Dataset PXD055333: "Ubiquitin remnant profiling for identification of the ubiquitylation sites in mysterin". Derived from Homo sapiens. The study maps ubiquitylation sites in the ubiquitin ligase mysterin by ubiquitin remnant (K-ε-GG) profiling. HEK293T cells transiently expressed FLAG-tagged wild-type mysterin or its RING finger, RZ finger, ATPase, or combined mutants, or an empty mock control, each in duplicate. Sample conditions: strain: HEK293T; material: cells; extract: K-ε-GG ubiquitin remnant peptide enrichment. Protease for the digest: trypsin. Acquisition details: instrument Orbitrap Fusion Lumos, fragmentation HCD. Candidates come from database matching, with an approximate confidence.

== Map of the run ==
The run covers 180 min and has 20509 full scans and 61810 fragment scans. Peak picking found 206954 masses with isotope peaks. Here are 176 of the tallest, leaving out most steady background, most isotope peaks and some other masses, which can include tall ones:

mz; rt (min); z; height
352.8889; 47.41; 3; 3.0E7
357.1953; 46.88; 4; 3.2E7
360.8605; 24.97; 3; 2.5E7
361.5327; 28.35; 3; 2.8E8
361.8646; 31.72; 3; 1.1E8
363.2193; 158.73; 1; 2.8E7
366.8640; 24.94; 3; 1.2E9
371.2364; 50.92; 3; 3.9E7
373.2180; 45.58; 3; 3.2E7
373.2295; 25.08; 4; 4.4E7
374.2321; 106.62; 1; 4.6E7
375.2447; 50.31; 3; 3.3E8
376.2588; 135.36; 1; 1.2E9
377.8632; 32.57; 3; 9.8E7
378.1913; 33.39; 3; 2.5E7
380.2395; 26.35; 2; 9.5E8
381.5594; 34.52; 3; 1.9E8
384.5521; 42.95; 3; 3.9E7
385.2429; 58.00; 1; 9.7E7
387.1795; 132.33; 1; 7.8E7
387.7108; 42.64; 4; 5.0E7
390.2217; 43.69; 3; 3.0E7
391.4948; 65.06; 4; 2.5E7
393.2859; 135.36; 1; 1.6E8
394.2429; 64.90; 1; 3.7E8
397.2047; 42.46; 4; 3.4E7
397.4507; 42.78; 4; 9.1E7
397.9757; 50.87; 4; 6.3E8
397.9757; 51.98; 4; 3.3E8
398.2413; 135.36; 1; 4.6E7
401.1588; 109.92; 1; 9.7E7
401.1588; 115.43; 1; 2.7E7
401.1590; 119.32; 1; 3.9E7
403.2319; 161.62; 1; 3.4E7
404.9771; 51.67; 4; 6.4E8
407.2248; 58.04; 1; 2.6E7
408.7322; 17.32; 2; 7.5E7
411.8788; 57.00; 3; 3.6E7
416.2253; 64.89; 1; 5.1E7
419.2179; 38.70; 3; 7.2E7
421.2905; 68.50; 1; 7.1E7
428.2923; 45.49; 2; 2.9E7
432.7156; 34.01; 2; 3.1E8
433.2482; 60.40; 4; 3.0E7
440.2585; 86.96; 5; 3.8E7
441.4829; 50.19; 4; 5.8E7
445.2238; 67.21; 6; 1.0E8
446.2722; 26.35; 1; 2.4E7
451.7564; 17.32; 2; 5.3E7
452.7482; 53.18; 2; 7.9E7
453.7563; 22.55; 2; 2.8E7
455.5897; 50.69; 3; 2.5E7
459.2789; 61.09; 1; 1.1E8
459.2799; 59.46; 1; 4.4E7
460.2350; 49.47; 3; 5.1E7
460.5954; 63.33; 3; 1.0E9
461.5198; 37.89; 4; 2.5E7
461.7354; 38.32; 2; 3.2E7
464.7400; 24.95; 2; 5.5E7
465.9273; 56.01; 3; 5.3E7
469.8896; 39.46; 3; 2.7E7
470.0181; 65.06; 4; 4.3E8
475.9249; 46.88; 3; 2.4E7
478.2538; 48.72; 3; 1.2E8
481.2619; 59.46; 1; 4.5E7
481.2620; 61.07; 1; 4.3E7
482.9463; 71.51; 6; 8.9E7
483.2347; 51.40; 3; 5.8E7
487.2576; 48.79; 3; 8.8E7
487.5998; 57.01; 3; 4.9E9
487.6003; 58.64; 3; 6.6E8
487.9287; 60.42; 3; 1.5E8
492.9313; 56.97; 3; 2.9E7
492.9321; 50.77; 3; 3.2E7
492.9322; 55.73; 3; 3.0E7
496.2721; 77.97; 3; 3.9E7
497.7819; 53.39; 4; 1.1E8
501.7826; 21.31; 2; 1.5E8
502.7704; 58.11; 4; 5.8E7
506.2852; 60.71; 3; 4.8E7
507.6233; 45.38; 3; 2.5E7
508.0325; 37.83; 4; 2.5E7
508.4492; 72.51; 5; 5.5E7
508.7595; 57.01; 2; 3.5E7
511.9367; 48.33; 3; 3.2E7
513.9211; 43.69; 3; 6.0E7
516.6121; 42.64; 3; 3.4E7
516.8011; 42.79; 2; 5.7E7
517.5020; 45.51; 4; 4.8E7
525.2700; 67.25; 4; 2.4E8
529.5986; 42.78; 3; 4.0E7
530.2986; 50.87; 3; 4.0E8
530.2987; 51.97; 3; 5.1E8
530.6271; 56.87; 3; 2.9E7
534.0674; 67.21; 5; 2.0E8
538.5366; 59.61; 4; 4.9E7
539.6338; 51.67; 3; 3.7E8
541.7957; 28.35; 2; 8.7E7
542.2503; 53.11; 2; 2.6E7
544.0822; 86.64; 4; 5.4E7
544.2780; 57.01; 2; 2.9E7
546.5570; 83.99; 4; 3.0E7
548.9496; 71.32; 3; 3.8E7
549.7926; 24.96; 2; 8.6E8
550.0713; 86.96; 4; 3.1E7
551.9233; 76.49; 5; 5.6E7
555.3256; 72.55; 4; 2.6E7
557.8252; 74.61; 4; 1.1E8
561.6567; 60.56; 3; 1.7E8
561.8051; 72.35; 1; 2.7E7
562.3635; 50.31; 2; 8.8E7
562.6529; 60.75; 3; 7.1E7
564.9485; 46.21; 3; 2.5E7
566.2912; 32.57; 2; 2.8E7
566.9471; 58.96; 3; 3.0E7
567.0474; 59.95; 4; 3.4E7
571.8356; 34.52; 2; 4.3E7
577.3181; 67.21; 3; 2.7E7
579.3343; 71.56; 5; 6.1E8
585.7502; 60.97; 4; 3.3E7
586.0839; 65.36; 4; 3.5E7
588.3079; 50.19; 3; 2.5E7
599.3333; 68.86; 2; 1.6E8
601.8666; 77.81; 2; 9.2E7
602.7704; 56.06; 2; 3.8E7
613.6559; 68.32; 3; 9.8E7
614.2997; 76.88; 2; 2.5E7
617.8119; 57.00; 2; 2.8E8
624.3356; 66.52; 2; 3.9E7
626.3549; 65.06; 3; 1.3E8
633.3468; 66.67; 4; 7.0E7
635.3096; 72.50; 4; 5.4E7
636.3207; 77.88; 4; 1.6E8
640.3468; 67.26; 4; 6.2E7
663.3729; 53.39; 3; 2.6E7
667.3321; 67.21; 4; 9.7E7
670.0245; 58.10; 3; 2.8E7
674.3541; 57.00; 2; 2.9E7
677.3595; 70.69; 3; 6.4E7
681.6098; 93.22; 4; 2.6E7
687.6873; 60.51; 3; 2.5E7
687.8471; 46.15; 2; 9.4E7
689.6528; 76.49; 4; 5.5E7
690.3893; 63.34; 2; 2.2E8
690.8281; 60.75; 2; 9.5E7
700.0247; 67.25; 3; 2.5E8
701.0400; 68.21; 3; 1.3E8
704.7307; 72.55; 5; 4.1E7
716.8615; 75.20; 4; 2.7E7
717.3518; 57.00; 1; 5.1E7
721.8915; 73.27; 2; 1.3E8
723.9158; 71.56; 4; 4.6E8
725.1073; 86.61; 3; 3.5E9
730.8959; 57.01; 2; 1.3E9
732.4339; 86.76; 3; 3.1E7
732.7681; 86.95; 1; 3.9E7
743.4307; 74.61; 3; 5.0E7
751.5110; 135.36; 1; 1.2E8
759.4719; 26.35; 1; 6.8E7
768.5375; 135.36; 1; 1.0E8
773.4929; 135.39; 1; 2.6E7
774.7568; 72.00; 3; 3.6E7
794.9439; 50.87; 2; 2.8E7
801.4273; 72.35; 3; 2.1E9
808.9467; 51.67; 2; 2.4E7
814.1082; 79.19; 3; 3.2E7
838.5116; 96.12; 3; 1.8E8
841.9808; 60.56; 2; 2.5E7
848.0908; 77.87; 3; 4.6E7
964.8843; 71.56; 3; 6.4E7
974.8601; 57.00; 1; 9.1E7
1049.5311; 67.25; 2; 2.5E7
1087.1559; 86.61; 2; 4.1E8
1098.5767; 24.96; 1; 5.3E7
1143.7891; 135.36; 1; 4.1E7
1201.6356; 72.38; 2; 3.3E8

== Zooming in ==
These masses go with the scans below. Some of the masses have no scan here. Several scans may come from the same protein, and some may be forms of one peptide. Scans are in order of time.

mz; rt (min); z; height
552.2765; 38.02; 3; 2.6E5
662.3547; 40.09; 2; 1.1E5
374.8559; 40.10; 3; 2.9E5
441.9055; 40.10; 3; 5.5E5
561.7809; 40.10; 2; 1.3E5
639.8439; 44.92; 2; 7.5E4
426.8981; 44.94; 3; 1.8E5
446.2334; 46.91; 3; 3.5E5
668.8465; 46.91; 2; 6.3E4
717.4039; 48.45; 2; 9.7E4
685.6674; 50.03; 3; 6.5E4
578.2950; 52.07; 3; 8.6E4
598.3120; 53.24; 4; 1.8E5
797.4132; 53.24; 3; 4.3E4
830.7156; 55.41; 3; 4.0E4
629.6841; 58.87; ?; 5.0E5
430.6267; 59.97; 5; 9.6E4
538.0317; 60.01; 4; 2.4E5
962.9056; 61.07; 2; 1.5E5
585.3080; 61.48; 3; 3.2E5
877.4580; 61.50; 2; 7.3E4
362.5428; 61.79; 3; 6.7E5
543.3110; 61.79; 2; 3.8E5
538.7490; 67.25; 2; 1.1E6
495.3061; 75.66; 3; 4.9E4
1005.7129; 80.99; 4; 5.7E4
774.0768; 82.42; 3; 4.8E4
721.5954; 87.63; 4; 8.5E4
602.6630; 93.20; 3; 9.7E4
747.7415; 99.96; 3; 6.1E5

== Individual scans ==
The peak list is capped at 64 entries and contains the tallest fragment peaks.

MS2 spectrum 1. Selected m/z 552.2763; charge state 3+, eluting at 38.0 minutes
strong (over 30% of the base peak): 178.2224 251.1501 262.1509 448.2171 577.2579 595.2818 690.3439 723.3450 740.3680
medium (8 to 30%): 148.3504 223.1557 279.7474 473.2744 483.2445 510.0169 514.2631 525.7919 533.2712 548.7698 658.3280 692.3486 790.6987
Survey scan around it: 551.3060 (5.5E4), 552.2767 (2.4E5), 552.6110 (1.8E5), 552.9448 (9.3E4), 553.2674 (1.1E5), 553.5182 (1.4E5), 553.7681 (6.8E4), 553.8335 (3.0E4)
Best hit: HLETGGQK(+114.04)IEADSR
Chance of being right: 99%
From: Golgi-specific brefeldin A-resistance guanine nucleotide exchange factor 1 (GBF1, Q92538)
Ions assigned: 223.1557: a2, 251.1501: b2, 262.1509: y2, 448.2171: y4, 483.2445: b8 2+, 577.2579: y5, 595.2818: b6, 690.3439: y6, 723.3450: b7

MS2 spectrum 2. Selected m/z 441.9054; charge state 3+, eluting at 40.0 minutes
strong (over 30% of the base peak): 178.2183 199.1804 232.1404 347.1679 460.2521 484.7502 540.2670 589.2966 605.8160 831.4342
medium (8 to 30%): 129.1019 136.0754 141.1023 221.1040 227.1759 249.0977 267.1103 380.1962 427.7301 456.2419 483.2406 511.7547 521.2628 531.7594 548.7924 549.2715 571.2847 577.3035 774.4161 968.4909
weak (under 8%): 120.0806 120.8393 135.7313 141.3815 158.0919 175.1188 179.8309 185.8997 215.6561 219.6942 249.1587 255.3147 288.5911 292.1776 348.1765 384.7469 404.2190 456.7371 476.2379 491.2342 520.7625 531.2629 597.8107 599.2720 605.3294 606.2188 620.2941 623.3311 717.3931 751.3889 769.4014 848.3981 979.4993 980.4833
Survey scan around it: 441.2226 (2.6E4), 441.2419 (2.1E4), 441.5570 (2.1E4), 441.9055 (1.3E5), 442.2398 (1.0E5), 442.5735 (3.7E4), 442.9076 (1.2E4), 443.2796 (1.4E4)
Best hit: LLEHK(+114.04)EIDGR
Chance of being right: 99%
From: 26S proteasome regulatory subunit 10B (PSMC6, P62333)
Ions assigned: 158.0919: y1-NH3, 175.1188: y1, 199.1804: a2, 227.1759: b2, 232.1404: y2, 249.0977: int(EH-H2O), 267.1103: int(EH), 347.1679: y3, 380.1962: int(LEH), 460.2521: y4, 476.2379: y7-NH3 2+, 484.7502: y7 2+, 540.2670: y8-H2O 2+, 549.2715: y8 2+, 571.2847: y5-H2O, 589.2966: y5, 605.8160: y9 2+, 831.4342: y6, 968.4909: y7

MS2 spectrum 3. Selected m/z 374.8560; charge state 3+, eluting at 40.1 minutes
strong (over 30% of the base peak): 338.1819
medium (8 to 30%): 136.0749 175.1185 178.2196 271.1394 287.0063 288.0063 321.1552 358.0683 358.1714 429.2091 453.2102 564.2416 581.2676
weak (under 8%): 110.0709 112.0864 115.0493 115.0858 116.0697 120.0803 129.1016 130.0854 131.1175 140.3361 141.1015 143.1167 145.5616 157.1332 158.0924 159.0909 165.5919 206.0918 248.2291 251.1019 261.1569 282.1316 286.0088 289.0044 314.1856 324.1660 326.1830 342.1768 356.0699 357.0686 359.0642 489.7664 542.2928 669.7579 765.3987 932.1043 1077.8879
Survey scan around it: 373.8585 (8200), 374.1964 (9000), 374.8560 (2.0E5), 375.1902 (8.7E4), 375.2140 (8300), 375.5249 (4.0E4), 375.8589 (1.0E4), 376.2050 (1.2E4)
Best hit: DK(+114.04)ALQDYR
Chance of being right: 99%
From: 26S proteasome regulatory subunit 10B (PSMC6, P62333)
Ions assigned: 112.0864: imm. R-NH3, 136.0749: imm. Y, 158.0924: y1-NH3, 175.1185: y1, 282.1316: y4-H2O 2+, 321.1552: y2-NH3, 338.1819: y2, 358.1714: b2, 429.2091: b3, 453.2102: y3, 542.2928: b4, 564.2416: y4-NH3, 581.2676: y4

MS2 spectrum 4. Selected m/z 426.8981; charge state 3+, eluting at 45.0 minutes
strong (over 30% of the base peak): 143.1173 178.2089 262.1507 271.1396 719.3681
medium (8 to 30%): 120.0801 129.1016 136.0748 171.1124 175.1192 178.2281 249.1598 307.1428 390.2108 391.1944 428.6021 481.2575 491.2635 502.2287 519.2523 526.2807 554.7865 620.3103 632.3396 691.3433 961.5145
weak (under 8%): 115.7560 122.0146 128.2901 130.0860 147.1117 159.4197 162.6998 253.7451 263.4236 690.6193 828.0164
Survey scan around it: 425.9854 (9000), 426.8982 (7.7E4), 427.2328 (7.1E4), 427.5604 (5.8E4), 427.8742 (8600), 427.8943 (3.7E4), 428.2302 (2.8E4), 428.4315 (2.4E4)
Best hit: AVFK(+114.04)SLQESR
Chance of being right: 99%
From: U3 small nucleolar RNA-associated protein 6 homolog (UTP6, Q9NYH9)
Ions assigned: 120.0801: imm. F, 143.1173: a2, 171.1124: b2, 175.1192: y1, 262.1507: y2, 390.2108: int(FK(+114.04)), 391.1944: y3, 481.2575: y7 2+, 502.2287: y4-NH3, 519.2523: y4, 554.7865: y8 2+, 632.3396: y5, 719.3681: y6, 961.5145: y7

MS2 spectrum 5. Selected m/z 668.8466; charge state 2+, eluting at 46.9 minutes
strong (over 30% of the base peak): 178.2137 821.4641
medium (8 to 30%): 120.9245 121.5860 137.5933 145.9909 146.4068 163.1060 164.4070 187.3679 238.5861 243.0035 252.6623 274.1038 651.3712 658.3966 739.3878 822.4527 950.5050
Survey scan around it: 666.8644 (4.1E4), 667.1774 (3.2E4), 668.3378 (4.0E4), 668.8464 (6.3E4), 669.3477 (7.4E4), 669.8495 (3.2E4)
Best hit: ASDLEYK(+114.04)IQR
Chance of being right: 90%
From: U3 small nucleolar RNA-associated protein 6 homolog (UTP6, Q9NYH9)
Ions assigned: 274.1038: b3, 658.3966: y4, 821.4641: y5, 950.5050: y6

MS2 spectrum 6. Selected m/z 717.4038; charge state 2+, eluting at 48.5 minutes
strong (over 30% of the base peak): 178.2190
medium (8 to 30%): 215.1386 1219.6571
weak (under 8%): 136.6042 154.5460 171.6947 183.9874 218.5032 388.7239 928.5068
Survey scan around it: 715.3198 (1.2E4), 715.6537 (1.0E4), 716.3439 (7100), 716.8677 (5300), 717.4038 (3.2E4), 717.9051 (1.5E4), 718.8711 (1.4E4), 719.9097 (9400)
Best hit: K(+114.04)LESKLDYKPV
Chance of being right: 45%
Alternatives: KLESK(+114.04)LDYKPV (prob. 15%); none of these (prob. 40%)
Too few site-determining ions to place the modification firmly.
From: 26S proteasome regulatory subunit 10B (PSMC6, P62333), if the peptide is right
Ions assigned for the first candidate: 215.1386: y2, 928.5068: b7, 1219.6571: b9

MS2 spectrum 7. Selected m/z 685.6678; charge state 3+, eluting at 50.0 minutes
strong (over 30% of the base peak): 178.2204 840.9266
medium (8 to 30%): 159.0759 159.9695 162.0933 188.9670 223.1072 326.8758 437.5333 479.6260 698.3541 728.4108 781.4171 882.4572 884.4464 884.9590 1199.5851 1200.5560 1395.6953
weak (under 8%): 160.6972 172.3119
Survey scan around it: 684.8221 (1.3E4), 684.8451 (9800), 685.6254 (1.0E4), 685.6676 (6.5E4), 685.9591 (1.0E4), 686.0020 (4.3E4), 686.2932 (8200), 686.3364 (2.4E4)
Best hit: SAESPTSPVTSETGSTFK(+114.04)K
Chance of being right: 85%
Alternatives: none of these (prob. 15%)
From: A-kinase anchor protein 12 (AKAP12, Q02952)
Ions assigned: 159.0759: b2, 698.3541: y12 2+, 781.4171: y6, 840.9266: y15 2+, 882.4572: y7, 884.4464: y16 2+, 1199.5851: y10, 1395.6953: y12

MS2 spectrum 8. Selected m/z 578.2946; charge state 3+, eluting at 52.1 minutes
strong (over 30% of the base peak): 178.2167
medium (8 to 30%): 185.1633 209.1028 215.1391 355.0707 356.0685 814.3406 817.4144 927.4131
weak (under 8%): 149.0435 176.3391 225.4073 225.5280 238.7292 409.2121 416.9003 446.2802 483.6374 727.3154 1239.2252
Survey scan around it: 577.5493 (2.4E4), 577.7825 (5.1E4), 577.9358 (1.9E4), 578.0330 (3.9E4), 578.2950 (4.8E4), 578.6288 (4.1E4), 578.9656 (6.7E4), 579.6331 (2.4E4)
Best hit: AHELK(+114.04)LLSEC(+57.02)QYK
Chance of being right: 90%
From: U3 small nucleolar RNA-associated protein 6 homolog (UTP6, Q9NYH9)
Ions assigned: 209.1028: b2, 727.3154: y5, 814.3406: y6, 927.4131: y7

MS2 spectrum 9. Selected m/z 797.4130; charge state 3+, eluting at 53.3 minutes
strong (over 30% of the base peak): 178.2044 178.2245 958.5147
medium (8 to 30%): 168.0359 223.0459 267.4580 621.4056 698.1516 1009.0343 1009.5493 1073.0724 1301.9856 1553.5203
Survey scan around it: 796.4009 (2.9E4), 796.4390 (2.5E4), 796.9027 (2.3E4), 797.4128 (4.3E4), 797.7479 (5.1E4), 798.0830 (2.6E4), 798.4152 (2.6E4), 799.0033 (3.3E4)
Best hit: NMQTPDIQLVHHSAIQK(+114.04)STK
Chance of being right: 50%
Alternatives: NMQTPDIQLVHHSAIQKSTK(+114.04) (prob. 10%); none of these (prob. 40%)
Too few site-determining ions to place the modification firmly.
From: Epsilon-sarcoglycan (SGCE, O43556), if the peptide is right
Ions assigned for the first candidate: 958.5147: y16 2+, 1009.0343: y17 2+, 1073.0724: y18 2+

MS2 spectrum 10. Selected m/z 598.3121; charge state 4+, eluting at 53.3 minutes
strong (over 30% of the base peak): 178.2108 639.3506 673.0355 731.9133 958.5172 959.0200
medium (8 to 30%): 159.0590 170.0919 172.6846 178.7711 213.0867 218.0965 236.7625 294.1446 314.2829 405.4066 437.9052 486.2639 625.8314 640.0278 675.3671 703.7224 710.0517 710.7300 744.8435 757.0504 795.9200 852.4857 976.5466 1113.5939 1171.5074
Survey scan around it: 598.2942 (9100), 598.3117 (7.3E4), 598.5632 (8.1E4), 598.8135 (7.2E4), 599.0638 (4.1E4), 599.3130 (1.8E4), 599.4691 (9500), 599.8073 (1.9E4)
Best hit: NMQTPDIQLVHHSAIQK(+114.04)STK
Chance of being right: 65%
Alternatives: NMQTPDIQLVHHSAIQKSTK(+114.04) (prob. 25%)
Too few site-determining ions to place the modification firmly.
From: Epsilon-sarcoglycan (SGCE, O43556)
Ions assigned for the first candidate: 218.0965: a2, 625.8314: y10 2+, 639.3506: y16 3+, 673.0355: y17 3+, 675.3671: y11 2+, 731.9133: y12 2+, 852.4857: y14 2+, 958.5172: y16 2+, 959.0200: y16 2+ isotope, 976.5466: y8, 1113.5939: y9

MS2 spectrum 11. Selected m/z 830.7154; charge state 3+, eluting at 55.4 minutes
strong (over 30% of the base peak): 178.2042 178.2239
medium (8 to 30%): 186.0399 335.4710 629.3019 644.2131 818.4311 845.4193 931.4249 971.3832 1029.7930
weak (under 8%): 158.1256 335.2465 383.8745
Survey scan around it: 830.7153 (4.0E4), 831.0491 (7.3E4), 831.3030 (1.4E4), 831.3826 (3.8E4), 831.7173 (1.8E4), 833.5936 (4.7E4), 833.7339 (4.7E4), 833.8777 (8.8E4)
Best hit: LK(+114.04)ETC(+57.02)VSGEDPTQGADLSPDEK
Chance of being right: 60%
Alternatives: none of these (prob. 40%)
From: A-kinase anchor protein 12 (AKAP12, Q02952), if the peptide is right
Ions assigned: 629.3019: y12 2+, 845.4193: b6, 931.4249: y9

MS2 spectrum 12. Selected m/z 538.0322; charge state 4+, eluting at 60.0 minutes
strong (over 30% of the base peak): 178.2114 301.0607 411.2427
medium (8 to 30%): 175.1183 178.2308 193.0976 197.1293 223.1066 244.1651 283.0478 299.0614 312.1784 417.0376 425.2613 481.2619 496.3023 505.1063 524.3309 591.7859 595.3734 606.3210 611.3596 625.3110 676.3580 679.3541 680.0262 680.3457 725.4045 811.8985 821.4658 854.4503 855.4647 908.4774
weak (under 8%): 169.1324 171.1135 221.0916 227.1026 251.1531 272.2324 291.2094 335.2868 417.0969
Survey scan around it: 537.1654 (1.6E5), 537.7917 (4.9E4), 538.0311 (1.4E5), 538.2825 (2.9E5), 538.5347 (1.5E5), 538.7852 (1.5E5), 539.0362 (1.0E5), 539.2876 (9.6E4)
Best hit: IGYSFK(+114.04)KDEIENSIVHR
Chance of being right: 50%
Alternatives: IGYSFKK(+114.04)DEIENSIVHR (prob. 45%)
Too few site-determining ions to place the modification firmly.
From: U3 small nucleolar RNA-associated protein 6 homolog (UTP6, Q9NYH9)
Ions assigned for the first candidate: 171.1135: b2, 175.1183: y1, 312.1784: y2, 411.2427: y3, 524.3309: y4, 591.7859: b9 2+, 611.3596: y5, 679.3541: y16 3+, 725.4045: y6, 854.4503: y7, 908.4774: y14 2+

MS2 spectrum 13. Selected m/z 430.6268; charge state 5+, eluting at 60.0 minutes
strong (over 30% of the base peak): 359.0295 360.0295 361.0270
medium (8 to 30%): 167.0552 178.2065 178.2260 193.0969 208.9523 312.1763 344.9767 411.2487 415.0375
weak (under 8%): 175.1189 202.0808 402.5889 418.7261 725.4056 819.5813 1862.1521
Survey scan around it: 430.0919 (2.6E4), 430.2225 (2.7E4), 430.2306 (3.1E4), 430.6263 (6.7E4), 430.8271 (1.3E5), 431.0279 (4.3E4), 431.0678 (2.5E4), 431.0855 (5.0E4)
Best hit: IGYSFK(+114.04)KDEIENSIVHR
Chance of being right: 45%
Alternatives: IGYSFKK(+114.04)DEIENSIVHR (prob. 45%)
Too few site-determining ions to place the modification firmly.
From: U3 small nucleolar RNA-associated protein 6 homolog (UTP6, Q9NYH9)
Ions assigned for the first candidate: 175.1189: y1, 312.1763: y2, 411.2487: y3, 418.7261: y7-H2O 2+, 725.4056: y6

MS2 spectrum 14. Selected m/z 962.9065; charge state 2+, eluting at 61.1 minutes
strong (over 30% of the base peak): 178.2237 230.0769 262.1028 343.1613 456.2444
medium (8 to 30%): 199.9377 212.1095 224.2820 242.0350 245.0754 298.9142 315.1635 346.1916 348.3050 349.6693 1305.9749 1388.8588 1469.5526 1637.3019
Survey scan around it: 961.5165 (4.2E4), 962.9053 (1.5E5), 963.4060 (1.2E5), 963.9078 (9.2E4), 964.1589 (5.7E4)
Best hit: DNILK(+114.04)YDEEGGGEEDQ
Chance of being right: 80%
Alternatives: none of these (prob. 20%)
From: Cadherin-2 (CDH2, P19022) (or a close relative), if the peptide is right
Ions assigned: 230.0769: b2, 245.0754: y2-NH3, 262.1028: y2, 315.1635: a3, 343.1613: b3, 456.2444: b4, 1469.5526: y12

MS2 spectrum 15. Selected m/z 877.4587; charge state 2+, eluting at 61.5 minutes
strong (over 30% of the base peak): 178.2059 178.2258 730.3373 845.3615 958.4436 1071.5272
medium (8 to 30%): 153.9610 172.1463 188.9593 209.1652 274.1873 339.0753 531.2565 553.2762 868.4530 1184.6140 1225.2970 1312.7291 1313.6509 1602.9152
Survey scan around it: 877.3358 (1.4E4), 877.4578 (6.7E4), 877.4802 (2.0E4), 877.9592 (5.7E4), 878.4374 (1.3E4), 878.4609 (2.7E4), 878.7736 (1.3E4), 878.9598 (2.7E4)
Best hit: QAK(+114.04)QLLIDPEDDVR
Chance of being right: 90%
From: Cadherin-2 (CDH2, P19022)
Ions assigned: 274.1873: y2, 553.2762: b4-NH3, 730.3373: y6, 845.3615: y7, 868.4530: prec-H2O 2+, 958.4436: y8, 1071.5272: y9, 1184.6140: y10

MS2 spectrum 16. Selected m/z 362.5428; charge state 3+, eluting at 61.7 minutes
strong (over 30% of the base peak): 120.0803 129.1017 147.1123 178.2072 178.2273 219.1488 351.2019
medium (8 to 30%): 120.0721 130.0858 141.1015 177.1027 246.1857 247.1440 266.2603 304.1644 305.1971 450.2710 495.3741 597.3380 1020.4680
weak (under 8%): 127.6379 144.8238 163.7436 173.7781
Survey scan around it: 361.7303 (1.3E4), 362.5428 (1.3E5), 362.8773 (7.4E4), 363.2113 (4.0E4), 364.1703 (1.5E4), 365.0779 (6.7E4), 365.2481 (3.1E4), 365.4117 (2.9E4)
Best hit: VFK(+114.04)FVGFK
Chance of being right: 99%
From: A-kinase anchor protein 12 (AKAP12, Q02952)
Ions assigned: 120.0803: imm. F, 129.1017: y1-H2O, 130.0858: y1-NH3, 147.1123: y1, 219.1488: a2, 247.1440: b2, 304.1644: int(FVG), 351.2019: y3, 450.2710: y4, 597.3380: y5

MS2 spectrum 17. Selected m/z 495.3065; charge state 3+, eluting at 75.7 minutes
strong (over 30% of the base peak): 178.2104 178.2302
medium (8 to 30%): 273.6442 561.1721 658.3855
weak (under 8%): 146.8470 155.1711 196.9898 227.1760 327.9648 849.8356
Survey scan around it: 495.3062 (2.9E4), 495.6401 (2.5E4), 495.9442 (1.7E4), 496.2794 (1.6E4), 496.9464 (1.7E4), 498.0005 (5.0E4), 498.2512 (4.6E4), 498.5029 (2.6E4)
Best hit: ILLLMK(+114.04)PSVLSR
Chance of being right: 60%
Alternatives: none of these (prob. 40%)
From: Golgi-specific brefeldin A-resistance guanine nucleotide exchange factor 1 (GBF1, Q92538), if the peptide is right
Ions assigned: 227.1760: b2, 658.3855: y6

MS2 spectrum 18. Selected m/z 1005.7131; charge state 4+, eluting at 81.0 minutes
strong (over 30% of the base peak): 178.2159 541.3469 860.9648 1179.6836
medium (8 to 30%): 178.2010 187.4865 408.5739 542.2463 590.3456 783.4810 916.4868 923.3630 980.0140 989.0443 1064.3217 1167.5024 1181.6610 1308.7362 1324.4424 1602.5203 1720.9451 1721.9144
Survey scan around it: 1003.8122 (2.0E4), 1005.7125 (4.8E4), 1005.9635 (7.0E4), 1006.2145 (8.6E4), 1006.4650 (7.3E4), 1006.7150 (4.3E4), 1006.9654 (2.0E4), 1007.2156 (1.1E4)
Best hit: YDEEGGGEEDQDYDLSQLQQPDTVEPDAIK(+114.04)PVGIR
Chance of being right: 60%
Alternatives: none of these (prob. 40%)
From: Cadherin-2 (CDH2, P19022), if the peptide is right
Ions assigned: 541.3469: y5, 542.2463: int(PDTVE), 590.3456: y10 2+, 783.4810: y6, 860.9648: y15 2+, 916.4868: y16-NH3 2+, 980.0140: y17-H2O 2+, 1179.6836: y10, 1308.7362: y11, 1324.4424: b12, 1602.5203: b14, 1720.9451: y15

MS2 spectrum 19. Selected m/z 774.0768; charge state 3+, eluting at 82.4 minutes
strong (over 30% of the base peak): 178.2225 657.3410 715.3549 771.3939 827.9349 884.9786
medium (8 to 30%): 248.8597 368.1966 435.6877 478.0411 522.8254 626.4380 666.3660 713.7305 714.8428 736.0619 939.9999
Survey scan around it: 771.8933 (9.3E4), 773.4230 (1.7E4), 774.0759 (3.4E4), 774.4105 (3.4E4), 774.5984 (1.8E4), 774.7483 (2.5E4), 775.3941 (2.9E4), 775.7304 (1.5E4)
Best hit: (-17.03)-QAK(+114.04)QLLIDPEDDVRDNILK
Chance of being right: 60%
Alternatives: none of these (prob. 40%)
From: Cadherin-2 (CDH2, P19022), if the peptide is right
Ions assigned: 657.3410: y11 2+, 666.3660: b5, 714.8428: y12 2+, 771.3939: y13 2+, 827.9349: y14 2+, 939.9999: y16-NH3 2+

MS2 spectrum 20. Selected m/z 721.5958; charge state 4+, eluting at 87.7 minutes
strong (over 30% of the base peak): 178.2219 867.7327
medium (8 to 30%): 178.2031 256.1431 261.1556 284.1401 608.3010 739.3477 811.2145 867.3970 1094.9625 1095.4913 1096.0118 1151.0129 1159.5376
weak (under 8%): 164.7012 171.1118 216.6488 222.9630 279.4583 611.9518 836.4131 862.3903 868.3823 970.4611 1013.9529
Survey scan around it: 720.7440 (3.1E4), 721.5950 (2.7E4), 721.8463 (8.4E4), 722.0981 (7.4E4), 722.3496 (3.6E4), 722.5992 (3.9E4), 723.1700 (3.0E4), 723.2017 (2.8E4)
Best hit: LGIPWQYSENEK(+114.04)HGMFLMAFENK
Chance of being right: 60%
Alternatives: none of these (prob. 40%)
From: Guanine nucleotide-binding protein subunit alpha-12 (GNA12, Q03113), if the peptide is right
Ions assigned: 171.1118: b2, 261.1556: y2, 608.3010: y5, 739.3477: y6, 867.3970: y20 3+, 867.7327: y20 3+ isotope

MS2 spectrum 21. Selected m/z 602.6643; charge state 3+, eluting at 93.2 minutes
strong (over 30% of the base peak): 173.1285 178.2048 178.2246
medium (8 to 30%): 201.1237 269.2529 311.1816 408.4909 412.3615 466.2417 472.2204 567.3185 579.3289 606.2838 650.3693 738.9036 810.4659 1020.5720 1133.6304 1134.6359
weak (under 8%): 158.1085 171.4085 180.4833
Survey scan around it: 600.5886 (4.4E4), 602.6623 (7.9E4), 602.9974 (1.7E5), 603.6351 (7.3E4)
Best hit: SLEETIIQK(+114.04)AISGFR
Chance of being right: 99%
From: Golgi-specific brefeldin A-resistance guanine nucleotide exchange factor 1 (GBF1, Q92538)
Ions assigned: 173.1285: a2, 201.1237: b2, 466.2417: y4, 567.3185: y9 2+, 579.3289: y5, 650.3693: y6, 738.9036: y12 2+, 1020.5720: y8, 1133.6304: y9, 1134.6359: y9 isotope

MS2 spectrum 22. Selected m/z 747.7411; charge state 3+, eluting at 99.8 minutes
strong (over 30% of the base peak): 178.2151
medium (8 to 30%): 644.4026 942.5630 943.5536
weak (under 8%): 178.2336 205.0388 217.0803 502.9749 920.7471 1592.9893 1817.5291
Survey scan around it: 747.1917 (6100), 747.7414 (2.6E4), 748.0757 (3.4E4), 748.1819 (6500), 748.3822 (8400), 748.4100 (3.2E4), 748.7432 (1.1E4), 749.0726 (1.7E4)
Best hit: SENDLK(+114.04)ALQSVGQIVGEVLK
Chance of being right: 60%
Alternatives: none of these (prob. 40%)
From: 26S proteasome regulatory subunit 10B (PSMC6, P62333), if the peptide is right
Ions assigned: 217.0803: b2, 644.4026: y6, 942.5630: y9

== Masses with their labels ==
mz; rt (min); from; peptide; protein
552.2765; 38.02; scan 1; HLETGGQK(+114.04)IEADSR; GBF1
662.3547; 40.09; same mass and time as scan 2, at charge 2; LLEHK(+114.04)EIDGR; PSMC6
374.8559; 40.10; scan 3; DK(+114.04)ALQDYR; PSMC6
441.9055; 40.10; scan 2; LLEHK(+114.04)EIDGR; PSMC6
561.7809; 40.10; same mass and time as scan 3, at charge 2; DK(+114.04)ALQDYR; PSMC6
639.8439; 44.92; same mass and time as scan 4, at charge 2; AVFK(+114.04)SLQESR; UTP6
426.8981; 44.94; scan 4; AVFK(+114.04)SLQESR; UTP6
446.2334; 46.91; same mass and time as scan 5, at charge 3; ASDLEYK(+114.04)IQR; UTP6
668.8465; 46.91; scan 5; ASDLEYK(+114.04)IQR; UTP6
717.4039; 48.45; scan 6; K(+114.04)LESKLDYKPV (only a guess); PSMC6, if the peptide is right
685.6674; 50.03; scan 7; SAESPTSPVTSETGSTFK(+114.04)K; AKAP12
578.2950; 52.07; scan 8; AHELK(+114.04)LLSEC(+57.02)QYK; UTP6
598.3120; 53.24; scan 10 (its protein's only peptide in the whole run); NMQTPDIQLVHHSAIQK(+114.04)STK (site uncertain); SGCE (rests on one peptide)
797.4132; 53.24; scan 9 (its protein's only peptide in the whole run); NMQTPDIQLVHHSAIQK(+114.04)STK (only a guess); SGCE, if the peptide is right (rests on one peptide)
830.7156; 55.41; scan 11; LK(+114.04)ETC(+57.02)VSGEDPTQGADLSPDEK (uncertain); AKAP12, if the peptide is right
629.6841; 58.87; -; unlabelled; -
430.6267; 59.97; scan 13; IGYSFK(+114.04)KDEIENSIVHR (site uncertain); UTP6
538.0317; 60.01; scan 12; IGYSFK(+114.04)KDEIENSIVHR (site uncertain); UTP6
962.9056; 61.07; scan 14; DNILK(+114.04)YDEEGGGEEDQ (uncertain); CDH2 (or a close relative), if the peptide is right
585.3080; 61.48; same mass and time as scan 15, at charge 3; QAK(+114.04)QLLIDPEDDVR; CDH2
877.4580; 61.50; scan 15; QAK(+114.04)QLLIDPEDDVR; CDH2
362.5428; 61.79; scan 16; VFK(+114.04)FVGFK; AKAP12
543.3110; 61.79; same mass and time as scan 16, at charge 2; VFK(+114.04)FVGFK; AKAP12
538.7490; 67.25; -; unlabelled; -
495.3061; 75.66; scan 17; ILLLMK(+114.04)PSVLSR (uncertain); GBF1, if the peptide is right
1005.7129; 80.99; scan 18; YDEEGGGEEDQDYDLSQLQQPDTVEPDAIK(+114.04)PVGIR (uncertain); CDH2, if the peptide is right
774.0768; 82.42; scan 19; (-17.03)-QAK(+114.04)QLLIDPEDDVRDNILK (uncertain); CDH2, if the peptide is right
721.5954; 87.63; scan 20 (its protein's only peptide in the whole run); LGIPWQYSENEK(+114.04)HGMFLMAFENK (uncertain); GNA12, if the peptide is right (rests on one peptide)
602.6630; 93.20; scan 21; SLEETIIQK(+114.04)AISGFR; GBF1
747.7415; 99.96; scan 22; SENDLK(+114.04)ALQSVGQIVGEVLK (uncertain); PSMC6, if the peptide is right

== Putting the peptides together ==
- Scans 1 and 21: 2 peptides of Golgi-specific brefeldin A-resistance guanine nucleotide exchange factor 1 (GBF1, Q92538). These scans cover residues 946-960 and 1523-1536 of its 1860 residues. Scan 17 may belong here too.
- Scans 2 and 3: 2 peptides of 26S proteasome regulatory subunit 10B (PSMC6, P62333). These scans cover residues 6-13 and 16-25 of its 389 residues. Scans 6 and 22 may belong here too.
- Scans 4, 5, 8, 12 and 13: 4 peptides of U3 small nucleolar RNA-associated protein 6 homolog (UTP6, Q9NYH9). These scans cover residues 37-46, 75-91, 361-373 and 495-504 of its 597 residues.
- Scans 7 and 16: 2 peptides of A-kinase anchor protein 12 (AKAP12, Q02952). These scans cover residues 175-182 and 280-298 of its 1782 residues. Scan 11 may belong here too.